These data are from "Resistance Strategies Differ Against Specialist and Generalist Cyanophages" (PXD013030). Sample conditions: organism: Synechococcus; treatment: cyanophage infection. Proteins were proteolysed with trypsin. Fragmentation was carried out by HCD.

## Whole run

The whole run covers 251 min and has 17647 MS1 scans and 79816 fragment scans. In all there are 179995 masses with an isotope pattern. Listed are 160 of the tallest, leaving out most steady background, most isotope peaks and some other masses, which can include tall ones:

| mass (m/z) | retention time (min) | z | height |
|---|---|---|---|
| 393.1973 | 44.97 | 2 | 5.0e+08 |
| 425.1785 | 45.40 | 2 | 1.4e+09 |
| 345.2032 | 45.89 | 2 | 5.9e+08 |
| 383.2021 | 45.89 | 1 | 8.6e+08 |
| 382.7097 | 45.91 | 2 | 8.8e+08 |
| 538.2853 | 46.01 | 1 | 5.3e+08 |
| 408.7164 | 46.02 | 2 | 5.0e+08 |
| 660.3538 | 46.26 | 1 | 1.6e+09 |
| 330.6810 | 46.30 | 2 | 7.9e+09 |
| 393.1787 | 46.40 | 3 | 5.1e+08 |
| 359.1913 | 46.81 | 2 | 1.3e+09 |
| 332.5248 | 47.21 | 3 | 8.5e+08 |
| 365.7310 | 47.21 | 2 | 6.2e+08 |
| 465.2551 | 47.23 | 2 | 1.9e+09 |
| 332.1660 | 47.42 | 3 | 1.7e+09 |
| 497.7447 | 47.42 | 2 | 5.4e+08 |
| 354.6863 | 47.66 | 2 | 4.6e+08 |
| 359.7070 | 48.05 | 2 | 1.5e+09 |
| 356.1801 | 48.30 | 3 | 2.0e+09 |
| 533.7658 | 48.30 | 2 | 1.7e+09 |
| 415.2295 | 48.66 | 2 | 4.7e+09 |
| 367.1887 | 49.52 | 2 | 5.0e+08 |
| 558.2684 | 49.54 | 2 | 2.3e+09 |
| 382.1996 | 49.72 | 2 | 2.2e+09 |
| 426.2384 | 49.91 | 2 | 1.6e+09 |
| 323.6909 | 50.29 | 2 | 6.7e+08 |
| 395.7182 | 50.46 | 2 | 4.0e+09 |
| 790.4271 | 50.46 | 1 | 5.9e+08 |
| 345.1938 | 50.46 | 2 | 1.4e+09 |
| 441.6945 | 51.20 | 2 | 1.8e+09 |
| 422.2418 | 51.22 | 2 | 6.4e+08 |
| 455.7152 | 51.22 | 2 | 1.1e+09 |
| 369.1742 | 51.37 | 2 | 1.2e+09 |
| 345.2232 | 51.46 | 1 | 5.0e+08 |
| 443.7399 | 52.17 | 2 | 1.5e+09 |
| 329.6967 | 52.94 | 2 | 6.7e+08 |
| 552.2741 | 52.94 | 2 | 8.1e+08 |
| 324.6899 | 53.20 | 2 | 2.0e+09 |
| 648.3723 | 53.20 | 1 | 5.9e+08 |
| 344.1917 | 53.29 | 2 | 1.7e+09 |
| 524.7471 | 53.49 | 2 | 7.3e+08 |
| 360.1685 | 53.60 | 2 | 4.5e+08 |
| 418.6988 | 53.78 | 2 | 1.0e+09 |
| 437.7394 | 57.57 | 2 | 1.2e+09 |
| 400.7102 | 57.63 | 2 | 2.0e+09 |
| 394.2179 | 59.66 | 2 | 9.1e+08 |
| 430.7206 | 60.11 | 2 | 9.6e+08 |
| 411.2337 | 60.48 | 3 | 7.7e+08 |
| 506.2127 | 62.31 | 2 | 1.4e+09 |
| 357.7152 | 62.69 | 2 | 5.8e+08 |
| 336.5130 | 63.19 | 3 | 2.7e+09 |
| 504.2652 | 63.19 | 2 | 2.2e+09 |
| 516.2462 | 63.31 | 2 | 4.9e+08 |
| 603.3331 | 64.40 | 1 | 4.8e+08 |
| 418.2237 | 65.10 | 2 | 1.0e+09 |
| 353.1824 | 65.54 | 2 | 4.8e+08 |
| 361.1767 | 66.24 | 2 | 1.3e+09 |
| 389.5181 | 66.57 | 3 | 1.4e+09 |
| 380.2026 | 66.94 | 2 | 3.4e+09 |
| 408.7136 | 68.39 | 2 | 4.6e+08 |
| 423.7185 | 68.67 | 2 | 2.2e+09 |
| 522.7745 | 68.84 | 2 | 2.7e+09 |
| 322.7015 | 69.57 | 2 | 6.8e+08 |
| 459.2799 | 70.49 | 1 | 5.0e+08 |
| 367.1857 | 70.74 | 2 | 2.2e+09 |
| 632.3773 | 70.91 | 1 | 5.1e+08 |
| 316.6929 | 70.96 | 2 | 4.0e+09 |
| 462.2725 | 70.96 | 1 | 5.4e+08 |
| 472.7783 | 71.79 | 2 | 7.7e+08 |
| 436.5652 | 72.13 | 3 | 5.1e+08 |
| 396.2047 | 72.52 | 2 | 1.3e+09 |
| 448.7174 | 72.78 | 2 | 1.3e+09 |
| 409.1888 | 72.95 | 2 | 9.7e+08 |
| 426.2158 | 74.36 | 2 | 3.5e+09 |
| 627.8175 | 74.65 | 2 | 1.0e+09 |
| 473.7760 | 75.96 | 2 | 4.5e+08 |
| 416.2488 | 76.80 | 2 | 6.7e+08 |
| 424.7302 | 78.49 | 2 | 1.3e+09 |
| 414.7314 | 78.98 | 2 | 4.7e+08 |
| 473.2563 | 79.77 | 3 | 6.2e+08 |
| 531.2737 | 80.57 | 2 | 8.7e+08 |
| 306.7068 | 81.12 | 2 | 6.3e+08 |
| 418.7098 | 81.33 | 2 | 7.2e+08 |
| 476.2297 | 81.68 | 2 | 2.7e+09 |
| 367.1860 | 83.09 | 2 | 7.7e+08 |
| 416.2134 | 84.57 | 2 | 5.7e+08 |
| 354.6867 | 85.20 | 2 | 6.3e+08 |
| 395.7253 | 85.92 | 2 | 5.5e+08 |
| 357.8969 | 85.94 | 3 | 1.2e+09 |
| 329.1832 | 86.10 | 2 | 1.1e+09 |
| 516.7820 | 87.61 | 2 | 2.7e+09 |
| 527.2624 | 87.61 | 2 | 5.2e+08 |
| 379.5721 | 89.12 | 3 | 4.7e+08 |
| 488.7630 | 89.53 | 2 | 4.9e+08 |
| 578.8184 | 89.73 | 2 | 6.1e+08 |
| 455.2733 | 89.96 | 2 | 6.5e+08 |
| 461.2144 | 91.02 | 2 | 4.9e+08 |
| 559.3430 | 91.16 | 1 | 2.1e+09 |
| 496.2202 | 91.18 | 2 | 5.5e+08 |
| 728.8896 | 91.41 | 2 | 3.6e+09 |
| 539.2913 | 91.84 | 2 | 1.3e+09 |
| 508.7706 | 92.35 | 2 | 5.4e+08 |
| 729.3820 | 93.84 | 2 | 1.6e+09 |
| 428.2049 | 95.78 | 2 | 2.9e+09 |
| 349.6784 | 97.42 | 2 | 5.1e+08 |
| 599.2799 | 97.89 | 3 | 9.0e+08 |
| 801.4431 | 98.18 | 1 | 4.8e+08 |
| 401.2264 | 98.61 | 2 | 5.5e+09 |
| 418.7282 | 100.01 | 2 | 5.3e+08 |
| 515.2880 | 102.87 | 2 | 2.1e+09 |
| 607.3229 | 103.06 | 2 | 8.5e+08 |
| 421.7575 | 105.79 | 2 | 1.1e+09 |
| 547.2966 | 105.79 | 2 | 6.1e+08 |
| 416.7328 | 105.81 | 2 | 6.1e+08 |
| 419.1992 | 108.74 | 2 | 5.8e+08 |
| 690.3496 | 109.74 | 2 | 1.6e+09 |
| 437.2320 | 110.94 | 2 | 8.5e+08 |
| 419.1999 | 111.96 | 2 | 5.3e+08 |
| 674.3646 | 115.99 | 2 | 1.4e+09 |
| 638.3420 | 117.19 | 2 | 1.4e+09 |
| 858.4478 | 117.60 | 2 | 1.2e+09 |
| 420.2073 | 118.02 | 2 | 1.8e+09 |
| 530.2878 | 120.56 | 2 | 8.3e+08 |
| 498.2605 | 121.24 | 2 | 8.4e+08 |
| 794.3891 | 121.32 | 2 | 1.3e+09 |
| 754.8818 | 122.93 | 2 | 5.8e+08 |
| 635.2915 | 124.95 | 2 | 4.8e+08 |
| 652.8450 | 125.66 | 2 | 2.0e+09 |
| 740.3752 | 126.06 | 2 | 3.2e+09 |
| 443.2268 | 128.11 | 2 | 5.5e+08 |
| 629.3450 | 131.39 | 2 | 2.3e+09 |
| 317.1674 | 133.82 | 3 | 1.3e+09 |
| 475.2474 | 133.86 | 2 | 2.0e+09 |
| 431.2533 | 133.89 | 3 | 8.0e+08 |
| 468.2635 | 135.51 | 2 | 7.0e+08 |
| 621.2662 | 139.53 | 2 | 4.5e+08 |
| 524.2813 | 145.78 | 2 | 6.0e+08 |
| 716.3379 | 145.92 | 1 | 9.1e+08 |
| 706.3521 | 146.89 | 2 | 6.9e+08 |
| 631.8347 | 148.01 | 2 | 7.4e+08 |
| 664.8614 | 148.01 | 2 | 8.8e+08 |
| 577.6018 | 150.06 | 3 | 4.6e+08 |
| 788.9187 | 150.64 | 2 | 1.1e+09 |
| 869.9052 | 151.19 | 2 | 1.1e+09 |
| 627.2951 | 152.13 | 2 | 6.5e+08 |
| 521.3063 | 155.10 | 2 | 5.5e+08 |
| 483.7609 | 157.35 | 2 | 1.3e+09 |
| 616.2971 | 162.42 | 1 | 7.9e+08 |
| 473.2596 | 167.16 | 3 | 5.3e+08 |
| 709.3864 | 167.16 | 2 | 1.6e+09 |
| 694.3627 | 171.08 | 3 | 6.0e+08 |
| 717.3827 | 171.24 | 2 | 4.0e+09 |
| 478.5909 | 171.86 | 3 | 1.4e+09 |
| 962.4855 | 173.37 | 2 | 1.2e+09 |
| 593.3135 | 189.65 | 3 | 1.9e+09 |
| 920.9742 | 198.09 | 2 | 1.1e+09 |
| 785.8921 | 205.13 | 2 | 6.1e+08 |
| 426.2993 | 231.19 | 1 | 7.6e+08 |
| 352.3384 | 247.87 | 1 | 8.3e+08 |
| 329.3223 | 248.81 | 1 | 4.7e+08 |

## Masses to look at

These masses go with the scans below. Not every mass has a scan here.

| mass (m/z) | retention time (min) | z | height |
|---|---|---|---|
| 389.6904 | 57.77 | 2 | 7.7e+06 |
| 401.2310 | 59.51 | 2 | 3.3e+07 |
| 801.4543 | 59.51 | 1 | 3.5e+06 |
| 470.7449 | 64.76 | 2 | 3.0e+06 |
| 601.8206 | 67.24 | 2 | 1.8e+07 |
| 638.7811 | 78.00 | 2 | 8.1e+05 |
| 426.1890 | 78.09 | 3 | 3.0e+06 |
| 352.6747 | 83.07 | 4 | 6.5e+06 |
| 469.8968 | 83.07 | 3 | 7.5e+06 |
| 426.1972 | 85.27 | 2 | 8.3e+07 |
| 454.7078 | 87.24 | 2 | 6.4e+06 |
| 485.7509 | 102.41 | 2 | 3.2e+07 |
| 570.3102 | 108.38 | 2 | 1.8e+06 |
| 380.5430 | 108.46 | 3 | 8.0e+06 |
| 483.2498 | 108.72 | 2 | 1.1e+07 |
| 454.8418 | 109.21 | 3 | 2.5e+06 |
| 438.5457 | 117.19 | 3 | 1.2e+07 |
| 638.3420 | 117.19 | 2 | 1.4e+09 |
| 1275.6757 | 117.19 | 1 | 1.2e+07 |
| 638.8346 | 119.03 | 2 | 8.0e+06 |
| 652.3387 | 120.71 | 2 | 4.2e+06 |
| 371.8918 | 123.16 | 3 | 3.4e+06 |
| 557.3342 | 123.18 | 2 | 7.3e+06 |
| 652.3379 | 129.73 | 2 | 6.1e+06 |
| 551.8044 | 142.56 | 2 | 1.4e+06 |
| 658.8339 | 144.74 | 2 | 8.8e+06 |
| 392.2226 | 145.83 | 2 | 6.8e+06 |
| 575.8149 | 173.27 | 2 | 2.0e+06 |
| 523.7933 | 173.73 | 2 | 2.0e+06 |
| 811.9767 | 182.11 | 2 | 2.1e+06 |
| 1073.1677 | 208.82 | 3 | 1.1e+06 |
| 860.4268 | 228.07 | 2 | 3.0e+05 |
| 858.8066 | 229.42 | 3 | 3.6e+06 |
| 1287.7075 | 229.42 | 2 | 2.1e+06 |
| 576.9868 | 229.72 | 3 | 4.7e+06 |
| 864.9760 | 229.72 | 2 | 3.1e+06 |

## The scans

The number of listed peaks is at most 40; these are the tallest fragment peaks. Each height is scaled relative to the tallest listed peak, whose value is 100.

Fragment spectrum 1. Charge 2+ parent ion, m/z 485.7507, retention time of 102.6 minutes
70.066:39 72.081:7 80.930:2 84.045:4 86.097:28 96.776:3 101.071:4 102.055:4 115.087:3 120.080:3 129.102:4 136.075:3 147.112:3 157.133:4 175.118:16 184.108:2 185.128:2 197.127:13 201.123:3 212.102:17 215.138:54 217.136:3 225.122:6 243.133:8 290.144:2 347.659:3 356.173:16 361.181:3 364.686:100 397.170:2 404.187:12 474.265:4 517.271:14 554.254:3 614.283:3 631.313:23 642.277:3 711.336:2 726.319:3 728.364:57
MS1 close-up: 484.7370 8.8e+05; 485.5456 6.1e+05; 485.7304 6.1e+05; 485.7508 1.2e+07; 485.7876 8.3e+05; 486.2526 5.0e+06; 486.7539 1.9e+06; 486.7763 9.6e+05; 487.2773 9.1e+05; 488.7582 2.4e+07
Identified fragments: 70.066: imm P, 84.045: imm E-H2O, 86.097: imm L/I, 102.055: a1, 175.118: y1, 184.108: int PN-CO, 212.102: int PN, 215.138: a2, 225.122: b2-H2O, 243.133: b2, 290.144: y2, 356.173: y6-NH3++, 364.686: y6++, 404.187: y3, 517.271: y4, 554.254: int PNIND, 614.283: y5-NH3, 631.313: y5, 711.336: y6-NH3, 728.364: y6
Suggested sequence: ELPNINDR, 99%

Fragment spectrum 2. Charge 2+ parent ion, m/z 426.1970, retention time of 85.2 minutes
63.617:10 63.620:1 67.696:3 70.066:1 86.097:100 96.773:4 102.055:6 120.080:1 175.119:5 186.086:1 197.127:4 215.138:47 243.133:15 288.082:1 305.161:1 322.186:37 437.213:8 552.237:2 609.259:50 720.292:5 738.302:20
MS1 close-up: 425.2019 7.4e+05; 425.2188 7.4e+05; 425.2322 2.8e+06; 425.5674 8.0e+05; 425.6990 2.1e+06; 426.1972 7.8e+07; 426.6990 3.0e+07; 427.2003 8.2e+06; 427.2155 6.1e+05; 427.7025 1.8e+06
Identified fragments: 86.097: imm L/I, 102.055: imm E, 120.080: imm F, 175.119: y1, 215.138: a2, 243.133: b2, 288.082: int GDD, 305.161: y2-NH3, 322.186: y2, 437.213: y3, 552.237: y4, 609.259: y5, 720.292: y6-H2O, 738.302: y6
Suggested sequence: LEGDDFR, 99%

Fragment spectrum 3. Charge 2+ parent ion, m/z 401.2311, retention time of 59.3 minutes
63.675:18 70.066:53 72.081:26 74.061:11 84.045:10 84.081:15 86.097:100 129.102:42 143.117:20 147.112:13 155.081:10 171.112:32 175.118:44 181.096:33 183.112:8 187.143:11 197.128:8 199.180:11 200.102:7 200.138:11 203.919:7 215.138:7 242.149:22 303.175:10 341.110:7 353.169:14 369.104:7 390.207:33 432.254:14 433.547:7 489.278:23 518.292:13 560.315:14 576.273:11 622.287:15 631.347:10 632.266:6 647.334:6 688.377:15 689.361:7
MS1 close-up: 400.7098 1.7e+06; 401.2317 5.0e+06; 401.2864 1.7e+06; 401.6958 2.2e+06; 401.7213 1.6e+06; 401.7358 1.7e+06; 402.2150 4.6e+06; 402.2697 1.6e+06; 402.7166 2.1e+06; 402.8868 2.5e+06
Identified fragments: 84.045: imm E-H2O, 84.081: imm K-NH3, 86.097: imm L/I, 129.102: y1-H2O, 143.117: a1, 147.112: y1, 171.112: b1, 242.149: b2, 489.278: y4, 560.315: y5, 631.347: y6
Suggested sequence: (+57.02)-IAAREGK, 85% or something unlisted, 15%

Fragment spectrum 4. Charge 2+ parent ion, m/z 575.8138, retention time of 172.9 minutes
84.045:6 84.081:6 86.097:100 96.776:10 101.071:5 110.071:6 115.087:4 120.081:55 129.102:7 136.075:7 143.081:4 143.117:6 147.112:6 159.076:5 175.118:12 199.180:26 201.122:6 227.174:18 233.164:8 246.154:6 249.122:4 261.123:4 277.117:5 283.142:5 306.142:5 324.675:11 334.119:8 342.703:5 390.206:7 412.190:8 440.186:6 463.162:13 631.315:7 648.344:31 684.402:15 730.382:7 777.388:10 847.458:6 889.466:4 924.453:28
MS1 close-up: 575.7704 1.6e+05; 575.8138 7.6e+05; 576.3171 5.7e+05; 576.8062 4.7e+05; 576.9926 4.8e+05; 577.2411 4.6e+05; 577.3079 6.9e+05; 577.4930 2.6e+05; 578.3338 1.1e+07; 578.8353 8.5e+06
Identified fragments: 84.045: imm E-H2O, 86.097: imm L/I, 101.071: imm Q, 120.081: imm F, 175.118: y1, 199.180: a2, 227.174: b2, 249.122: int FT, 277.117: int FE, 324.675: y5++, 631.315: y5-NH3, 648.344: y5, 777.388: y6, 924.453: y7
Suggested sequence: LLFEPQFTR, 99%

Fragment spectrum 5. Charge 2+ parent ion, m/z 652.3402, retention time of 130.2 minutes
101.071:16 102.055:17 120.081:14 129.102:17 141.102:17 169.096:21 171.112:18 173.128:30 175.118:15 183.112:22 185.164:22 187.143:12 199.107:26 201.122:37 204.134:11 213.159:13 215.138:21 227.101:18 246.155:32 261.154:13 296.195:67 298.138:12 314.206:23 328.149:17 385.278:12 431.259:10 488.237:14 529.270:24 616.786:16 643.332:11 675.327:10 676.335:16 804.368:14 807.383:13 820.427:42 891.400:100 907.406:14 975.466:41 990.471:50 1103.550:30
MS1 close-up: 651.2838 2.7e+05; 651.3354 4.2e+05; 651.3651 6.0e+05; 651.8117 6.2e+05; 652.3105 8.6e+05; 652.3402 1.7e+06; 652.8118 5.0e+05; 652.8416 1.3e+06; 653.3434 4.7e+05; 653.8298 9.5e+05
Identified fragments: 102.055: imm E, 129.102: y1-H2O, 171.112: int GL, 173.128: a2, 183.112: b2-H2O, 185.164: int LV-CO, 187.143: int TL-CO, 201.122: b2, 213.159: int LV, 215.138: int TL, 261.154: y2, 296.195: b3-H2O, 314.206: b3, 431.259: y4, 643.332: prec-H2O++, 675.327: y6, 804.368: y7, 891.400: y8, 990.471: y9, 1103.550: y10
Suggested sequence: VTLVSES(+27.99)EGLNK, 90%

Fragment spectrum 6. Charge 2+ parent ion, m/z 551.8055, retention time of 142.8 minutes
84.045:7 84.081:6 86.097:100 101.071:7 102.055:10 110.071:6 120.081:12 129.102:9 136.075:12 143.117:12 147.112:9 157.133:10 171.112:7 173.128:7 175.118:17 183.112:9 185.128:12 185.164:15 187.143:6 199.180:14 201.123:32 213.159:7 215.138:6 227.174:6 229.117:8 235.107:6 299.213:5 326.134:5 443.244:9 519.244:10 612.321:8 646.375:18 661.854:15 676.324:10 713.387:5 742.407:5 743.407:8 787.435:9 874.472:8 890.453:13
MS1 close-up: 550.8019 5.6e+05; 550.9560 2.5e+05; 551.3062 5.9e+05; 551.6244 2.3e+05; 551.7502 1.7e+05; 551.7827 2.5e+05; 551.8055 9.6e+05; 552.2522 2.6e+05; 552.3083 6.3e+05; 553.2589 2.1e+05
Identified fragments: 84.045: imm E-H2O, 84.081: imm K-NH3, 86.097: imm L/I, 102.055: a1, 129.102: y1-H2O, 147.112: y1, 201.123: a2, 229.117: b2, 326.134: b3-H2O, 646.375: y6, 874.472: y8
Suggested sequence: EVDISEVALK, 90%

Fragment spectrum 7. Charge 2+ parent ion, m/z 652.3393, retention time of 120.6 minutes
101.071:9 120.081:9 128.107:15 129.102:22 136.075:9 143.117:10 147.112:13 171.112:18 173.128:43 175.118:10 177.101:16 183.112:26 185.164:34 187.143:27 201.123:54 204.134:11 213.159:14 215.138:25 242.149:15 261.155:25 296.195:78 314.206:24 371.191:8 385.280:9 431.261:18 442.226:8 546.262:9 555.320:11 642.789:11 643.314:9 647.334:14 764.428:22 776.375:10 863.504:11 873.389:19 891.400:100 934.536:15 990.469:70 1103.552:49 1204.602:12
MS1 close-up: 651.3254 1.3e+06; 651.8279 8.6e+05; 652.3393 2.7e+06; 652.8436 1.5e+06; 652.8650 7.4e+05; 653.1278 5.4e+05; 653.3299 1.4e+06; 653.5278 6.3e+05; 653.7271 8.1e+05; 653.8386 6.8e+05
The same precursor as scan 5, but 10 min earlier. A modification may sit on another residue here, which would move the fragments between the two sites. The peaks in common include scan 5's b2, b3, y2, y4, y8, y9 and y10.
Identified fragments: 129.102: y1-H2O, 143.117: int GL-CO, 147.112: y1, 171.112: int GL, 173.128: a2, 183.112: b2-H2O, 185.164: int LV-CO, 187.143: int TL-CO, 201.123: b2, 213.159: int LV, 215.138: int TL, 261.155: y2, 296.195: b3-H2O, 314.206: b3, 431.261: y4, 647.334: y6, 776.375: y7, 873.389: y8-H2O, 891.400: y8, 990.469: y9, 1103.552: y10, 1204.602: y11
Suggested sequence: VTLVS(+27.99)ESEGLNK, 90%

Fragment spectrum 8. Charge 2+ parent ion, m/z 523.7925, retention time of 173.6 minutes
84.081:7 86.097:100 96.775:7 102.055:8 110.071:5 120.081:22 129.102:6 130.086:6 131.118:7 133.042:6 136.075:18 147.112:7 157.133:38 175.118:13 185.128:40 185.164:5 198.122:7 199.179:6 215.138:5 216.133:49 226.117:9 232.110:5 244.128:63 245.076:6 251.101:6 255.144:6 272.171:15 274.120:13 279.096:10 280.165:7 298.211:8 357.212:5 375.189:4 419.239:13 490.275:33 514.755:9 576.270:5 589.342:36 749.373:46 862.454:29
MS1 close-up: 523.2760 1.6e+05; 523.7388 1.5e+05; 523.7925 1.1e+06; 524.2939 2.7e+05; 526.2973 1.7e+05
Identified fragments: 86.097: imm L/I, 120.081: imm F, 133.042: imm C(cam), 157.133: a2, 175.118: y1, 185.128: b2, 255.144: y2-NH3, 272.171: y2, 274.120: int LC(+57.02), 298.211: b3, 375.189: y6++, 419.239: y3, 490.275: y4, 589.342: y5, 749.373: y6, 862.454: y7
Suggested sequence: ALLC(+57.02)VAFPR, 99%

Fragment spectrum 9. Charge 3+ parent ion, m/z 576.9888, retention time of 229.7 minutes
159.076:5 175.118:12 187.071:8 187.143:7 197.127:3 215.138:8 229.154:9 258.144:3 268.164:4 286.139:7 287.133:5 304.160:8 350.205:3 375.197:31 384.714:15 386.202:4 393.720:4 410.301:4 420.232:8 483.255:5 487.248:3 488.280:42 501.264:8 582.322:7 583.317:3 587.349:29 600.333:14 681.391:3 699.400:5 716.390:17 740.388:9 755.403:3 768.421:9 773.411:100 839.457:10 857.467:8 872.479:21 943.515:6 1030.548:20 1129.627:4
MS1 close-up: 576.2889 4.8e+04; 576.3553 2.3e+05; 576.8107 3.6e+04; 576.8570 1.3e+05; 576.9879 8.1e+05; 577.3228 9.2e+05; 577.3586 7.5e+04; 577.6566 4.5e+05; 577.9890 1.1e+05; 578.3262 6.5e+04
Identified fragments: 159.076: int AS, 175.118: y1, 187.071: int GE, 187.143: a2, 197.127: b2-H2O, 215.138: b2, 258.144: int VSA, 268.164: b3-H2O, 286.139: int VGE, 287.133: y2-NH3, 304.160: y2, 375.197: y3, 386.202: int ASQV, 483.255: b5-H2O, 488.280: y4, 501.264: b5, 582.322: b6-H2O, 587.349: y5, 600.333: b6, 681.391: b7-H2O, 699.400: b7, 716.390: y6, 755.403: y7-H2O, 768.421: b8-H2O, 773.411: y7, 839.457: b9-H2O, 857.467: b9, 872.479: y8, 943.515: y9, 1030.548: y10
Suggested sequence: LTASQVVSAVGEVLAER, 99%

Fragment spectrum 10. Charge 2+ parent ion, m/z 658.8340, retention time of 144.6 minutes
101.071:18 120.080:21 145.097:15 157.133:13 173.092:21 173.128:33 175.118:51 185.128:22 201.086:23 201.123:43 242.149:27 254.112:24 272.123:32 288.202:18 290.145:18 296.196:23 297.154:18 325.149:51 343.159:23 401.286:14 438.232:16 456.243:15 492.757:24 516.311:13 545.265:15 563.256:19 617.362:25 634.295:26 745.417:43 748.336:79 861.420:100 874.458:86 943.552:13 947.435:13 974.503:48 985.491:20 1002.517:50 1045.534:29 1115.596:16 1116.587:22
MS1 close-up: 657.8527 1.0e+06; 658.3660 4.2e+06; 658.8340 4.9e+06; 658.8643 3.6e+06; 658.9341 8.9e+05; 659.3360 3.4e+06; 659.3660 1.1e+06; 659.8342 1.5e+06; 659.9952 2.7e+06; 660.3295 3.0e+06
Identified fragments: 101.071: imm Q, 175.118: y1
Suggested sequence: ASLMAQLQDPSR, 55% or something unlisted, 45%
Apparently also in the isolation window: LSLQEQTDIIR [z=2] - 201.123: b2, 288.202: y2, 401.286: y3, 516.311: y4, 617.362: y5, 745.417: y6, 874.458: y7, 1002.517: y8

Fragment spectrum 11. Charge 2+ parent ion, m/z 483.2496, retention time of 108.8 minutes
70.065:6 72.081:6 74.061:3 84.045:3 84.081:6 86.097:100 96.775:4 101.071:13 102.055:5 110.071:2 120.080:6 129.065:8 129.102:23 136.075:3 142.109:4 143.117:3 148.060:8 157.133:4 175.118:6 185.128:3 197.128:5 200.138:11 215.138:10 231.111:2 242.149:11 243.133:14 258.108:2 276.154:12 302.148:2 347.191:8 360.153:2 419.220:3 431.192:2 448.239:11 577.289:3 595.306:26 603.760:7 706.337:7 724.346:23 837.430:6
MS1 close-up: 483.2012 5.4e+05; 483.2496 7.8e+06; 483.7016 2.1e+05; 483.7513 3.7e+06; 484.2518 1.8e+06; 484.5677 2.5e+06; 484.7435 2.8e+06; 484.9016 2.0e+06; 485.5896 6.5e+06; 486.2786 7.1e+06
Identified fragments: 74.061: imm T, 84.045: imm E-H2O, 84.081: imm K-NH3, 86.097: imm L/I, 101.071: a2, 102.055: imm E, 120.080: imm F, 129.065: b2, 148.060: y1, 157.133: int AI-CO, 185.128: int AI, 200.138: int AK, 215.138: int IE-CO, 242.149: b3, 243.133: int IE, 276.154: y2, 347.191: y3, 419.220: y7++, 448.239: y4, 595.306: y5, 706.337: y6-H2O, 724.346: y6, 837.430: y7
Suggested sequence: GAIEFTAKE, 99%

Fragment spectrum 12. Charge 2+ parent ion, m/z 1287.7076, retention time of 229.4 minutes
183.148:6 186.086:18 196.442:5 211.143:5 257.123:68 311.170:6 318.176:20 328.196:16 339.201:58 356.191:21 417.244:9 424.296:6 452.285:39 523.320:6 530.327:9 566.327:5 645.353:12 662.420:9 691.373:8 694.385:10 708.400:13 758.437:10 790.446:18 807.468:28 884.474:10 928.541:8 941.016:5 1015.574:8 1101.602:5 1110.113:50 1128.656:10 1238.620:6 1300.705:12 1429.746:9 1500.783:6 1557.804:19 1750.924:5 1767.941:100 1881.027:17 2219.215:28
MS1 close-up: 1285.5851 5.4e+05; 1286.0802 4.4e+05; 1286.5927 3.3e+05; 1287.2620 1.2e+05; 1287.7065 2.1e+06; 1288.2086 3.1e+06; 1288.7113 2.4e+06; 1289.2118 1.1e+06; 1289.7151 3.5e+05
Identified fragments: 183.148: int PI-CO, 186.086: b2, 211.143: int PI, 257.123: b3, 318.176: y3, 328.196: a4, 339.201: int PIQ, 356.191: b4, 417.244: y4, 452.285: int PIQL, 530.327: y5, 566.327: b6, 645.353: y6, 662.420: int PIQLPI, 694.385: b7, 758.437: y7, 790.446: b8-NH3, 807.468: b8, 884.474: y18++, 928.541: y9, 941.016: y19++, 1015.574: y10, 1101.602: y22-NH3++, 1110.113: y22++, 1128.656: y11, 1300.705: y13, 1429.746: y14, 1500.783: y15, 1557.804: y16, 1750.924: y18-NH3, 1767.941: y18, 1881.027: y19, 2219.215: y22
Suggested sequence: ANAVPIQLPIGAEGDLSGIIDLVGNK, 99%

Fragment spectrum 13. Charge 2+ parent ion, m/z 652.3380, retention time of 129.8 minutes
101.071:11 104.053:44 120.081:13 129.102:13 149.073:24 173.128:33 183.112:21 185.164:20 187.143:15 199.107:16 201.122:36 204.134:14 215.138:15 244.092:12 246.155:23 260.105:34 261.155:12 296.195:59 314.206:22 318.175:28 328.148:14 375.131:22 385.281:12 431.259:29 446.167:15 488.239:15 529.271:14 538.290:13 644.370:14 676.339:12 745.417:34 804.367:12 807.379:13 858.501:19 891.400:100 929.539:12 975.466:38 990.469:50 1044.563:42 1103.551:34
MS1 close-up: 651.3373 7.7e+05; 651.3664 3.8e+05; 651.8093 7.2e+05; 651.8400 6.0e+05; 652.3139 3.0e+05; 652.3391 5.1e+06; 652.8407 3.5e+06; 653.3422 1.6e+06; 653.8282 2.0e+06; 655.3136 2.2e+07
Same precursor as scan 7, but 9 min later. A modification may sit on another residue here, which would move the fragments between the two sites. Recurring here: scan 7's b2, b3, y2, y4, y8, y9 and y10.
Identified fragments: 129.102: y1-H2O, 173.128: a2, 183.112: b2-H2O, 187.143: int TL-CO, 201.122: b2, 215.138: int TL, 261.155: y2, 296.195: b3-H2O, 314.206: b3, 431.259: y4, 804.367: y7, 891.400: y8, 990.469: y9, 1103.551: y10
Suggested sequence: VTLVSES(+27.99)EGLNK, 85% or something unlisted, 15%

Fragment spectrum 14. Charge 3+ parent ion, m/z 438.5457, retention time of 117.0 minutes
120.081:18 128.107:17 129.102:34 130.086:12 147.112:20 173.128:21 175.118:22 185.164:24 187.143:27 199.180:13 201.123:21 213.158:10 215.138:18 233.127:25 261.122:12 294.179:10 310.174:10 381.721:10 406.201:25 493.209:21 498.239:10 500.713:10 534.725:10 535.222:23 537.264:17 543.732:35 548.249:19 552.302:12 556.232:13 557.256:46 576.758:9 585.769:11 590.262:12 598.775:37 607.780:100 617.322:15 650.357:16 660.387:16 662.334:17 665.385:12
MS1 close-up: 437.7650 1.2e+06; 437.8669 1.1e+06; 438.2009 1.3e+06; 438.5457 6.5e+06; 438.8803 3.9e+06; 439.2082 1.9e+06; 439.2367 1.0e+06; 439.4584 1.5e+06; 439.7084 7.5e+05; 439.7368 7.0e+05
Identified fragments: 129.102: y1-H2O, 130.086: y1-NH3, 147.112: y1, 173.128: a2, 201.123: b2, 500.713: y9++, 548.249: y10-H2O++, 557.256: y10++, 598.775: y11-H2O++, 607.780: y11++
Suggested sequence: VTLVSESEGLNK + a calcium ion in place of two protons (+37.947 Da) (site open), 25% or something unlisted, 75%

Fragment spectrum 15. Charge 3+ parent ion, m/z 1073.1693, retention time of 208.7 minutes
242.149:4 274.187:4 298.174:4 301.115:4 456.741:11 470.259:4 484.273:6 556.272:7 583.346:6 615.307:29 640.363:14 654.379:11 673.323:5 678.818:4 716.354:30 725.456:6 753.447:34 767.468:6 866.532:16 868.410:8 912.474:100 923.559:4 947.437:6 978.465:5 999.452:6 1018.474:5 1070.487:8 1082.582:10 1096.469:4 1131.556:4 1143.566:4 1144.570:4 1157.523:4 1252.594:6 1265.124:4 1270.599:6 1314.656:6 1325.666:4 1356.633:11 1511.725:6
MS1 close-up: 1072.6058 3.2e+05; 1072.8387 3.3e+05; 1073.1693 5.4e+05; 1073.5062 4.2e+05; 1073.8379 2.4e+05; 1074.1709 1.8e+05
Identified fragments: 242.149: int LQ, 274.187: y2, 298.174: int PVT, 301.115: int DQG, 456.741: y8++, 556.272: b5, 615.307: y5, 716.354: y6, 868.410: b9, 912.474: y8, 999.452: b10, 1070.487: b11, 1082.582: y10, 1157.523: b12, 1252.594: b13-H2O, 1270.599: b13, 1325.666: y12, 1511.725: y14
Suggested sequence: QALQDPSGAMASIC(+57.02)QFGEDQGLPVTPDEVR as its M+1 isotope, 90%

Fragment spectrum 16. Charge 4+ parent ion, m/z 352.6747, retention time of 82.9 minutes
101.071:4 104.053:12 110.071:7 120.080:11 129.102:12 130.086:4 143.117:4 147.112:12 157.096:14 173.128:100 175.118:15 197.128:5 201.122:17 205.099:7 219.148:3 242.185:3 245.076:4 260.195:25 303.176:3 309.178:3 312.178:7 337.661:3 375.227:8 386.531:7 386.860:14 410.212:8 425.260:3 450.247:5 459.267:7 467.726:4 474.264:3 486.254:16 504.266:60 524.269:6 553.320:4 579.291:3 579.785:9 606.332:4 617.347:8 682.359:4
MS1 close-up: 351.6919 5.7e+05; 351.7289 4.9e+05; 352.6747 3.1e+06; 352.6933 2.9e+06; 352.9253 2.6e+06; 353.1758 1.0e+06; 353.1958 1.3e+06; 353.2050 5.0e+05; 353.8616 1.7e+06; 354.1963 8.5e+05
Identified fragments: 101.071: imm Q, 104.053: imm M, 110.071: imm H, 175.118: y1, 205.099: a2, 312.178: y2, 410.212: y6++, 425.260: y3, 467.726: y7++, 524.269: y8++, 553.320: y4, 579.291: y9-H2O++, 579.785: y9-NH3++, 682.359: y5
Suggested sequence: TMQLDHEQLHR, 99%

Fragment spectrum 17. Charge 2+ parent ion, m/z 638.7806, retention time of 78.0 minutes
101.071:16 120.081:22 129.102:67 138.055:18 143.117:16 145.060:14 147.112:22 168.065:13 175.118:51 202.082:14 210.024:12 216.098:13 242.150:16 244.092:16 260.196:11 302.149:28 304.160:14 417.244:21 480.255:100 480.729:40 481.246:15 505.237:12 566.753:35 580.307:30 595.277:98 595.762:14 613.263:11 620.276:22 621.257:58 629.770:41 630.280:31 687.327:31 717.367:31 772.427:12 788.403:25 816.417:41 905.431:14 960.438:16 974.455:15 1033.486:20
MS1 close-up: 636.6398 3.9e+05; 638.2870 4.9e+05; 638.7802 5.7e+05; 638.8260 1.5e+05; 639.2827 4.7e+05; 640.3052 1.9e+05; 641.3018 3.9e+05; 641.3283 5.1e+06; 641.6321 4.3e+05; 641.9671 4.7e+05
Identified fragments: 145.060: b2, 175.118: y1, 202.082: b3, 244.092: int GDA, 304.160: y2, 417.244: y3, 480.729: y8++, 566.753: y10++, 580.307: y4, 629.770: prec-H2O++, 717.367: y5, 788.403: y6
Suggested sequence: SGGDGDAHYLER, 99%

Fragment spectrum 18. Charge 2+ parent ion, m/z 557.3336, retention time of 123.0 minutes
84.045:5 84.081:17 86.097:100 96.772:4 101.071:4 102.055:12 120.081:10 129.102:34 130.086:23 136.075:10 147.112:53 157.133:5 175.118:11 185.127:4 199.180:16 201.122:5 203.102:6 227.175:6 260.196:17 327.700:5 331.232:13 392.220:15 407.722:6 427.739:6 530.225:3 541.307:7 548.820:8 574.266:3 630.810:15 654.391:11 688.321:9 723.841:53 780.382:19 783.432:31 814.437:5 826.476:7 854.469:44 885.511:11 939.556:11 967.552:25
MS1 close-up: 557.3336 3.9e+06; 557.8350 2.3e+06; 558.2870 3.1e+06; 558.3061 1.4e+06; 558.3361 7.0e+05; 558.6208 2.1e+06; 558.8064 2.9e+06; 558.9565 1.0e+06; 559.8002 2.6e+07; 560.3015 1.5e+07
Identified fragments: 84.045: imm E-H2O, 84.081: imm K-NH3, 86.097: imm L/I, 102.055: imm E, 129.102: y1-H2O, 130.086: y1-NH3, 147.112: y1, 157.133: int AL-CO, 185.127: int AL, 260.196: y2, 327.700: b6++, 331.232: y3, 392.220: b7++, 427.739: b8++, 541.307: b5, 548.820: prec-NH3++, 654.391: b6, 783.432: b7, 826.476: a8, 854.469: b8, 939.556: a9, 967.552: b9
Suggested sequence: RLEAALEAIK, 99%

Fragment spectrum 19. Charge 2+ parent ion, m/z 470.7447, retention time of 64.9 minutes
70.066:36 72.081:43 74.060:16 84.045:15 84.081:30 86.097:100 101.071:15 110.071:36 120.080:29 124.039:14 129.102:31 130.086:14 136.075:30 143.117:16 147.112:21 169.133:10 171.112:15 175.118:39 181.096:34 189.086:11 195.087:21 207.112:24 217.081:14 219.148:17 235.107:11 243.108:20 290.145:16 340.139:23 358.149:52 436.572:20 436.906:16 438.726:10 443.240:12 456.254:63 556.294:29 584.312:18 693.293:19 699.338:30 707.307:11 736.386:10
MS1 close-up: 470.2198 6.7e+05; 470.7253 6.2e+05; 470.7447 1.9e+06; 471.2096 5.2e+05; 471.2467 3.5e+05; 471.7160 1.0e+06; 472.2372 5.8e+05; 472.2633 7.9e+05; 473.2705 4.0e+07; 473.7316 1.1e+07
Identified fragments: 70.066: imm P, 84.045: imm Q-NH3, 86.097: imm L/I, 101.071: a2, 175.118: y1, 456.254: y4, 584.312: y5, 699.338: y6
Suggested sequence: AGIDQPPSR, 99%

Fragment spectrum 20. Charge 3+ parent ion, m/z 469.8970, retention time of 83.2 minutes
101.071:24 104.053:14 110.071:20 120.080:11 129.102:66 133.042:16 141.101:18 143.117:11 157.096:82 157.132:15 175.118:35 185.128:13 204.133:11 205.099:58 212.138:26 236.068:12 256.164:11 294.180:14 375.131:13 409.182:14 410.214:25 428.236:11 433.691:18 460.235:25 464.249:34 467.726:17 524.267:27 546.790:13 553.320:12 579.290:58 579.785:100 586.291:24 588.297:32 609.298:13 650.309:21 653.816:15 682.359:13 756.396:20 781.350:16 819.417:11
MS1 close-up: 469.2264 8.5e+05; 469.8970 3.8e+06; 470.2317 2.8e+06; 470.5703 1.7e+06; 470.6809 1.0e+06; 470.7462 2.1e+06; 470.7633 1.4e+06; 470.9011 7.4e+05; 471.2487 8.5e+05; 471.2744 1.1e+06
The same neutral mass as scan 16, at another charge and at about the same time. Shared peaks include scan 16's y1, y4, y5, y6++, y7++ and y8++.
Identified fragments: 101.071: imm Q, 104.053: imm M, 110.071: imm H, 175.118: y1, 205.099: a2, 410.214: y6++, 467.726: y7++, 524.267: y8++, 553.320: y4, 579.290: y9-H2O++, 579.785: y9-NH3++, 588.297: y9++, 653.816: y10++, 682.359: y5, 819.417: y6
Suggested sequence: TMQLDHEQLHR, 99%

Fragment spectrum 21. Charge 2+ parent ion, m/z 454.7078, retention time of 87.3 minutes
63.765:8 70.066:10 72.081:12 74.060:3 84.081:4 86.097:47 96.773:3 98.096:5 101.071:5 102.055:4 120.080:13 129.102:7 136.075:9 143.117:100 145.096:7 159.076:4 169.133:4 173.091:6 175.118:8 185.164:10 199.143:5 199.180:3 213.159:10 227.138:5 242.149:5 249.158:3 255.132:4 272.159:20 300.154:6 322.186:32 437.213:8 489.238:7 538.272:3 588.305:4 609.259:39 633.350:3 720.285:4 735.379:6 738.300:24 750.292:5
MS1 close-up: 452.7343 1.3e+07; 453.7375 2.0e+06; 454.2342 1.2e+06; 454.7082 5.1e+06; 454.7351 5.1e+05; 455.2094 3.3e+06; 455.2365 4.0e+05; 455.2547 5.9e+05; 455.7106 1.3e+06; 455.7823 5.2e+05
Relative to scan 2, this peptide measures about 57.02 Da heavier. The peaks in common include that scan's y1, y2, y3, y5 and y6. Moved by the same mass: that scan's b2 to 300.154.
Identified fragments: 86.097: imm L/I, 102.055: imm E, 120.080: imm F, 143.117: a1, 175.118: y1, 272.159: a2, 300.154: b2, 322.186: y2, 437.213: y3, 609.259: y5, 720.285: y6-H2O, 738.300: y6
Suggested sequence: (+57.02)-LEGDDFR, 85% or something unlisted, 15%

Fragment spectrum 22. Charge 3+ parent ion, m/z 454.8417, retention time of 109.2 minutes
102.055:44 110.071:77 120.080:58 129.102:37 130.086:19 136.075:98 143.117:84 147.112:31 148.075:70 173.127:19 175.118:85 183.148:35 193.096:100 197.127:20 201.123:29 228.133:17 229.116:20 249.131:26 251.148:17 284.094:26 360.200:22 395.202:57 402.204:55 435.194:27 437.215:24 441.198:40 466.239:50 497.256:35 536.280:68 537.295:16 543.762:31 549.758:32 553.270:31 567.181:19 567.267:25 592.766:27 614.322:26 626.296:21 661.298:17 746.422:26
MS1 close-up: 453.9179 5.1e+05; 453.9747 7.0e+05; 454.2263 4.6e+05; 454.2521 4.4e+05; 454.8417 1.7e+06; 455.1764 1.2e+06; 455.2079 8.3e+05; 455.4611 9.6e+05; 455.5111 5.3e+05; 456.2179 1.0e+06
Identified fragments: none
Suggested sequence: none found

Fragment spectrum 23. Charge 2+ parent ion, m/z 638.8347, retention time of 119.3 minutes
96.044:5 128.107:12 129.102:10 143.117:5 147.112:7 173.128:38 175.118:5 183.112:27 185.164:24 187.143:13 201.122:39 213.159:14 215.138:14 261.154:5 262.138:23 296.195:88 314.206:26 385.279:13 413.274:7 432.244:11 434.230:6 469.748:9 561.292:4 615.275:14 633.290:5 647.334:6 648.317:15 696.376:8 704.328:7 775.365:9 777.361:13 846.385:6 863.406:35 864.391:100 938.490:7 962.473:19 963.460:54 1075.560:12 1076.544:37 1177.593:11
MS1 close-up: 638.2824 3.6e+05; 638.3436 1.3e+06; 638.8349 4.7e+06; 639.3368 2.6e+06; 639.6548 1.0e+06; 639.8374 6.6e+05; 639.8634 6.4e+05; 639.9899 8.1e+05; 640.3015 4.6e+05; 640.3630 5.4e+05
Compared with scan 13, the neutral mass is about 27.01 Da lighter. Recurring here: that scan's b2 and b3. Moved by the same mass: scan 13's y7 to 777.361, y8 to 864.391, y9 to 963.460, y10 to 1076.544.
Identified fragments: 129.102: y1-H2O, 147.112: y1, 173.128: a2, 183.112: b2-H2O, 185.164: int LV-CO, 187.143: int TL-CO, 201.122: b2, 213.159: int LV, 215.138: int TL, 262.138: y2, 296.195: b3-H2O, 314.206: b3, 385.279: a4, 413.274: b4, 432.244: y4, 561.292: y5, 648.317: y6, 777.361: y7, 846.385: y8-H2O, 864.391: y8, 963.460: y9, 1076.544: y10, 1177.593: y11
Suggested sequence: VTLVSESEGLN(+0.98)K, 95%

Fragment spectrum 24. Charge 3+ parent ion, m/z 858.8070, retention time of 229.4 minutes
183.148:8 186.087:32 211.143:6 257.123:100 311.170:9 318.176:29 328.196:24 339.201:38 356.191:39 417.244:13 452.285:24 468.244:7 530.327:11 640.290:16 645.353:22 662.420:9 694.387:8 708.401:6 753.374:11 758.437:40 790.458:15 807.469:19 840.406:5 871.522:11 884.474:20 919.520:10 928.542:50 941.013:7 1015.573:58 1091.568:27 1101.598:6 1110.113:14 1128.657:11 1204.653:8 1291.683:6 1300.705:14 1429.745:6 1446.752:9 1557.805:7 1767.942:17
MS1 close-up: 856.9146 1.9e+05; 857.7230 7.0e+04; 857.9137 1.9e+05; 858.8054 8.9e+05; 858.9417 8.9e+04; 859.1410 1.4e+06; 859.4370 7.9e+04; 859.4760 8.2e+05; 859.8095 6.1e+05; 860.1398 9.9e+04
Same neutral mass as scan 12, in a different charge state and at about the same time. The peaks in common include scan 12's y11, y13, y14, y16, y18, y18++, y19++ and y22++.
Identified fragments: 183.148: int PI-CO, 186.087: b2, 211.143: int PI, 257.123: b3, 318.176: y3, 328.196: a4, 339.201: int PIQ, 356.191: b4, 417.244: y4, 452.285: int PIQL, 468.244: int PIGAE, 530.327: y5, 645.353: y6, 662.420: int PIQLPI, 694.387: b7, 758.437: y7, 807.469: b8, 871.522: y8, 884.474: y18++, 928.542: y9, 941.013: y19++, 1015.573: y10, 1101.598: y22-NH3++, 1110.113: y22++, 1128.657: y11, 1300.705: y13, 1429.745: y14, 1446.752: b15, 1557.805: y16, 1767.942: y18
Suggested sequence: ANAVPIQLPIGAEGDLSGIIDLVGNK, 99%

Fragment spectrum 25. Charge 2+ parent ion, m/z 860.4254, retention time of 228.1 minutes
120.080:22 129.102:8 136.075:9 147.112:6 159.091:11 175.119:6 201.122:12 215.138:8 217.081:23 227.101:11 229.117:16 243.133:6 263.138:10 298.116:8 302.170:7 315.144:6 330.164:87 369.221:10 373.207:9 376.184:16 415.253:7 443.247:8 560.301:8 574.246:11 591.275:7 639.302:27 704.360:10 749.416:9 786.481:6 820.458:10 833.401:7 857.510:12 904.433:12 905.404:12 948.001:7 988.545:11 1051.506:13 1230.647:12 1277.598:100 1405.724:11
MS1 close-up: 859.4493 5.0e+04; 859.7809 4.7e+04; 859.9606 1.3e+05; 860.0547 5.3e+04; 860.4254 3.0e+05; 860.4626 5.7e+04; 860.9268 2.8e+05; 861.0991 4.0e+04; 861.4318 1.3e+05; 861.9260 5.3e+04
Identified fragments: 120.080: imm F, 129.102: y1-H2O, 147.112: y1, 159.091: imm W, 201.122: int DL-CO, 215.138: int EL-CO, 217.081: b2, 227.101: int PE, 229.117: int DL, 243.133: int EL, 302.170: a3, 330.164: b3, 373.207: y3, 415.253: a4, 443.247: b4, 574.246: y4-NH3, 591.275: y4, 639.302: y10++, 704.360: y5, 833.401: y6, 904.433: y7, 1051.506: y8, 1277.598: y10
Suggested sequence: TDLLPEFAELW(+31.99)PEK, 90%

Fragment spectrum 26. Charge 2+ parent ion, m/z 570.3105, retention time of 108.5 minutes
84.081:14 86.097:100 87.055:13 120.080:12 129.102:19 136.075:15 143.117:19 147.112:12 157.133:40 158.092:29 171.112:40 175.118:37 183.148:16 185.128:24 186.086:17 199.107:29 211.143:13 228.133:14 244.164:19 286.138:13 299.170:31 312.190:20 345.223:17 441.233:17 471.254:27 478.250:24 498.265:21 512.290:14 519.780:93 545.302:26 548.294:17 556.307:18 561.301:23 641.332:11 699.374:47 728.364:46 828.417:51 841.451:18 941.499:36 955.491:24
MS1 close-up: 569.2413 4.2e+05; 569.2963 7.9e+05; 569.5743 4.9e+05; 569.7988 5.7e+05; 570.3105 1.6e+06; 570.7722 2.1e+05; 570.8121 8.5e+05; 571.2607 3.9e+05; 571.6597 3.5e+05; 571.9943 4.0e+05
Identified fragments: 86.097: imm L/I, 87.055: imm N, 157.133: a2, 158.092: y1-NH3, 175.118: y1, 185.128: b2, 299.170: b3, 478.250: y8++, 512.290: y4, 561.301: prec-H2O++, 641.332: y5, 728.364: y6, 841.451: y7, 955.491: y8
Suggested sequence: ALNLSEHLSR, 99%

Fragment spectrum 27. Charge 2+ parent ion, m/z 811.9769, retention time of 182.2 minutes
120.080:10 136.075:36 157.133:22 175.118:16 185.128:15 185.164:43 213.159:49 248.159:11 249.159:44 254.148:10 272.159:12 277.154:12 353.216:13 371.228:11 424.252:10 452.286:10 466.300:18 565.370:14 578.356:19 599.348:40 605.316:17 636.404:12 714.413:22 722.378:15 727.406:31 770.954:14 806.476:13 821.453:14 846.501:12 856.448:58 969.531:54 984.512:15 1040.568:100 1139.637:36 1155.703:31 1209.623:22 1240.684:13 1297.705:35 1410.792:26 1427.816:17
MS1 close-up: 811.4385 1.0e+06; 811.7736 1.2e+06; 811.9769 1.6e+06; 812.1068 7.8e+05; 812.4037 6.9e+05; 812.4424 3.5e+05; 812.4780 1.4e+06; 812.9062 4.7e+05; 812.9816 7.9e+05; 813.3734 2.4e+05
Identified fragments: 175.118: y1, 185.164: a2, 213.159: b2, 254.148: int LGT-H2O, 272.159: int LGT, 371.228: int LGTV, 466.300: b5-H2O, 565.370: b6-H2O, 599.348: y5, 636.404: b7-H2O, 727.406: y6, 856.448: y7, 969.531: y8, 1040.568: y9, 1139.637: y10, 1240.684: y11, 1297.705: y12, 1410.792: y13
Suggested sequence: VILGTVAIEQPDLVR, 99%
Apparently also in the isolation window: AIDDPQYVYDAVVR [z=2] - 185.128: b2, 722.378: y6, 821.453: y7, 984.512: y8, 1209.623: y10

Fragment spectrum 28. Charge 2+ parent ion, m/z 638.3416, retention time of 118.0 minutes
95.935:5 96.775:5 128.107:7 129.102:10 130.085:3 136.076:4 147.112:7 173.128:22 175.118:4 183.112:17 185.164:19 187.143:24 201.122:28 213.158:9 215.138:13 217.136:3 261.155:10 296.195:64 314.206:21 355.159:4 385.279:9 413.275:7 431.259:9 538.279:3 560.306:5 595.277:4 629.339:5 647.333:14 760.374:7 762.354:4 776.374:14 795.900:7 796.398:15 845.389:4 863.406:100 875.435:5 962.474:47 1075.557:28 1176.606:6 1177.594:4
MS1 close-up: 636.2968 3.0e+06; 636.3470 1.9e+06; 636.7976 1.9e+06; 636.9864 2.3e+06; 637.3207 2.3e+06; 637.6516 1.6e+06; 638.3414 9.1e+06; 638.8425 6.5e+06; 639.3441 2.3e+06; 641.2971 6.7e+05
Compared with scan 23, this peptide measures about 0.99 Da lighter. Recurring here: scan 23's b2, b3, b4 and y1. Shifted by that mass: scan 23's y2 to 261.155, y4 to 431.259, y5 to 560.306, y6 to 647.333, y7 to 776.374.
Identified fragments: 129.102: y1-H2O, 130.085: y1-NH3, 147.112: y1, 173.128: a2, 183.112: b2-H2O, 185.164: int LV-CO, 187.143: int TL-CO, 201.122: b2, 213.158: int LV, 215.138: int TL, 261.155: y2, 296.195: b3-H2O, 314.206: b3, 385.279: a4, 413.275: b4, 431.259: y4, 538.279: y10++, 560.306: y5, 647.333: y6, 776.374: y7, 845.389: y8-H2O, 863.406: y8, 962.474: y9, 1075.557: y10, 1176.606: y11
Suggested sequence: VTLVSESEGLNK, 99%

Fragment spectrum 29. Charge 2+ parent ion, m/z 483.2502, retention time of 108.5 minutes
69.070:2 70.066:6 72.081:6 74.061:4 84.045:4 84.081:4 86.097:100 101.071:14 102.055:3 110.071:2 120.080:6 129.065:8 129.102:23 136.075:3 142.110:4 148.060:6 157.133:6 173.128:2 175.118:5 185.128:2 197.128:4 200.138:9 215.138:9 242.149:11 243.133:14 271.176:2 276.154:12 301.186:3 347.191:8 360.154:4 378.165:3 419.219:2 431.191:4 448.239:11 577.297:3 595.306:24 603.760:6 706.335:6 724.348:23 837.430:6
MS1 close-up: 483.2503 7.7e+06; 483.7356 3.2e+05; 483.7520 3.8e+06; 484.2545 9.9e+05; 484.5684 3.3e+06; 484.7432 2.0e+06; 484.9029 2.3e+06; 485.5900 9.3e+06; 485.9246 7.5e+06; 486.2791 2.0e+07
Same precursor as scan 11 and at about the same time. Recurring here: that scan's y1, y2, y3, y4, y5, y6, y7 and y7++.
Identified fragments: 74.061: imm T, 84.045: imm E-H2O, 84.081: imm K-NH3, 86.097: imm L/I, 101.071: a2, 102.055: imm E, 120.080: imm F, 129.065: b2, 148.060: y1, 157.133: int AI-CO, 185.128: int AI, 200.138: int AK, 215.138: int IE-CO, 242.149: b3, 243.133: int IE, 276.154: y2, 301.186: int TAK, 347.191: y3, 360.154: int EFT-H2O, 378.165: int EFT, 419.219: y7++, 448.239: y4, 577.297: y5-H2O, 595.306: y5, 706.335: y6-H2O, 724.348: y6, 837.430: y7
Suggested sequence: GAIEFTAKE, 99%

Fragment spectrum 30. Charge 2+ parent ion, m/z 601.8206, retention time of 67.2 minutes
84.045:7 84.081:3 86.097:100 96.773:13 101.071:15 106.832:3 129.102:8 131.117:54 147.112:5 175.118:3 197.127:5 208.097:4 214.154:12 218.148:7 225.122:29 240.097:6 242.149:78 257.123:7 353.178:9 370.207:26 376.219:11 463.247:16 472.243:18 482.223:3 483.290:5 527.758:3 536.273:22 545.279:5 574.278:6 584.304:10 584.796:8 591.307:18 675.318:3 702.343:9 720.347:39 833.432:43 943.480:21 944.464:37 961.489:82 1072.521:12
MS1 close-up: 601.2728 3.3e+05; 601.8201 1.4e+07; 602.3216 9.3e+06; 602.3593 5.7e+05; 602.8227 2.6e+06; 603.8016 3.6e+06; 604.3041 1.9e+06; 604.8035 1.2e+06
Identified fragments: 84.045: imm E-H2O, 84.081: imm K-NH3, 86.097: imm L/I, 101.071: imm Q, 129.102: y1-H2O, 147.112: y1, 214.154: a2, 218.148: y2, 225.122: b2-NH3, 242.149: b2, 257.123: int QQ, 353.178: b3-NH3, 370.207: b3, 376.219: y4, 463.247: y5, 472.243: y9-H2O++, 483.290: b4, 536.273: y10-H2O++, 545.279: y10++, 574.278: y6-NH3, 591.307: y6, 702.343: y7-H2O, 720.347: y7, 833.432: y8, 943.480: y9-H2O, 944.464: y9-NH3, 961.489: y9, 1072.521: y10-NH3
Suggested sequence: LQQLEQSGTAK, 99%

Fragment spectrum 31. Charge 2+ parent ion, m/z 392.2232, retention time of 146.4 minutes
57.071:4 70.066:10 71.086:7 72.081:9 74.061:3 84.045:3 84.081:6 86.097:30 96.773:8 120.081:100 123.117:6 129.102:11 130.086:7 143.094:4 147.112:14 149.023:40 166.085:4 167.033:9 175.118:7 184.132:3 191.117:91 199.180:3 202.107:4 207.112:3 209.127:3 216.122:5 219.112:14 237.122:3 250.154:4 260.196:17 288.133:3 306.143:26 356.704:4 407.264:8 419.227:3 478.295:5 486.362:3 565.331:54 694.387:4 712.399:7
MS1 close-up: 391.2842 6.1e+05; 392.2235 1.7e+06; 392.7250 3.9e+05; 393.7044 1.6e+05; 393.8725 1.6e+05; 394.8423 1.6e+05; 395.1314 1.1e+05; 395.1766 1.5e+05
Identified fragments: 84.081: imm K-NH3, 86.097: imm L/I, 120.081: imm F, 129.102: y1-H2O, 130.086: y1-NH3, 147.112: y1, 191.117: a2, 219.112: b2, 260.196: y2, 288.133: b3-H2O, 306.143: b3, 356.704: y6++, 407.264: y3, 419.227: int SAFL, 478.295: y4, 565.331: y5, 694.387: y6-H2O, 712.399: y6
Suggested sequence: AFSAFLK, 99%

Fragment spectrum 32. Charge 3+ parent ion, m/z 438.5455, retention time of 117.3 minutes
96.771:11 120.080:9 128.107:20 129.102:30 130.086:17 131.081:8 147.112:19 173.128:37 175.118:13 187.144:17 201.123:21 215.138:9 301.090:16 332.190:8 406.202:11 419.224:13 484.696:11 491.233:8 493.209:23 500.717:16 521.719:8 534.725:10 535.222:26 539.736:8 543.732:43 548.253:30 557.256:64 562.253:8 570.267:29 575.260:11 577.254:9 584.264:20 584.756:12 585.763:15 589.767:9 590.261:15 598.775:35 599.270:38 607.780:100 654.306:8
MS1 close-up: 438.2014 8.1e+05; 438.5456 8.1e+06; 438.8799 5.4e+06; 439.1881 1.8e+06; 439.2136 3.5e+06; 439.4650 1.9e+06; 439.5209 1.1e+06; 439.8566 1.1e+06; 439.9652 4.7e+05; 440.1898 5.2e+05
Identified fragments: 129.102: y1-H2O, 130.086: y1-NH3, 131.081: y2++, 147.112: y1, 173.128: a2, 187.144: int TL-CO, 201.123: b2, 215.138: int TL, 500.717: y9++, 548.253: y10-H2O++, 557.256: y10++, 598.775: y11-H2O++, 599.270: y11-NH3++, 607.780: y11++
Suggested sequence: VTLVSESEGLNK + a calcium ion in place of two protons (+37.947 Da) (site open), 35% or something unlisted, 65%

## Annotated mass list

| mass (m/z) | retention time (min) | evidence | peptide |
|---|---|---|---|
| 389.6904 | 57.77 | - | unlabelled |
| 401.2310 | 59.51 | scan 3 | (+57.02)-IAAREGK |
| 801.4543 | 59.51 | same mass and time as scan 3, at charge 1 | (+57.02)-IAAREGK |
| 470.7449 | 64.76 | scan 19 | AGIDQPPSR |
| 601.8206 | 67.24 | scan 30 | LQQLEQSGTAK |
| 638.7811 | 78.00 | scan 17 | SGGDGDAHYLER |
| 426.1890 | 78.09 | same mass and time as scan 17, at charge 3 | SGGDGDAHYLER |
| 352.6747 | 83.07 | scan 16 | TMQLDHEQLHR |
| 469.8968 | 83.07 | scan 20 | TMQLDHEQLHR |
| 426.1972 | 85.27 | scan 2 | LEGDDFR |
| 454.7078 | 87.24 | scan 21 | (+57.02)-LEGDDFR |
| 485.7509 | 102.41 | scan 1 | ELPNINDR |
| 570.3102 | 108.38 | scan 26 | ALNLSEHLSR |
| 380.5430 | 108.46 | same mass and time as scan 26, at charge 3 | ALNLSEHLSR |
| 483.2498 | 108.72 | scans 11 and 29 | GAIEFTAKE |
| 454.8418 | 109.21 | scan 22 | unlabelled |
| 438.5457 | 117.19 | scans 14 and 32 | VTLVSESEGLNK + a calcium ion in place of two protons (+37.947 Da) (site open) (only a guess) |
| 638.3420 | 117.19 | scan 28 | VTLVSESEGLNK |
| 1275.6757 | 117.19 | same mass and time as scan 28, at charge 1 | VTLVSESEGLNK |
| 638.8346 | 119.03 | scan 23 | VTLVSESEGLN(+0.98)K |
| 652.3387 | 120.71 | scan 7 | VTLVS(+27.99)ESEGLNK |
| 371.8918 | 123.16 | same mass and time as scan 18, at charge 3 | RLEAALEAIK |
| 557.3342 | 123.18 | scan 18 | RLEAALEAIK |
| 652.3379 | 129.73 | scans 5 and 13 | VTLVSES(+27.99)EGLNK |
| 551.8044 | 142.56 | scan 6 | EVDISEVALK |
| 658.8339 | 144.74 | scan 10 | ASLMAQLQDPSR (uncertain) |
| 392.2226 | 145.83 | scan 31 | AFSAFLK |
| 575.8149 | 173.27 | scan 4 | LLFEPQFTR |
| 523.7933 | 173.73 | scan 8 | ALLC(+57.02)VAFPR |
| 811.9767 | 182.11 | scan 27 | VILGTVAIEQPDLVR |
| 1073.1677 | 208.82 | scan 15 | QALQDPSGAMASIC(+57.02)QFGEDQGLPVTPDEVR as its M+1 isotope |
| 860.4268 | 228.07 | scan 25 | TDLLPEFAELW(+31.99)PEK |
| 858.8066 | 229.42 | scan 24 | ANAVPIQLPIGAEGDLSGIIDLVGNK |
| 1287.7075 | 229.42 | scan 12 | ANAVPIQLPIGAEGDLSGIIDLVGNK |
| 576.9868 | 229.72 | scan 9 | LTASQVVSAVGEVLAER |
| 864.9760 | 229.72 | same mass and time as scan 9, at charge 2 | LTASQVVSAVGEVLAER |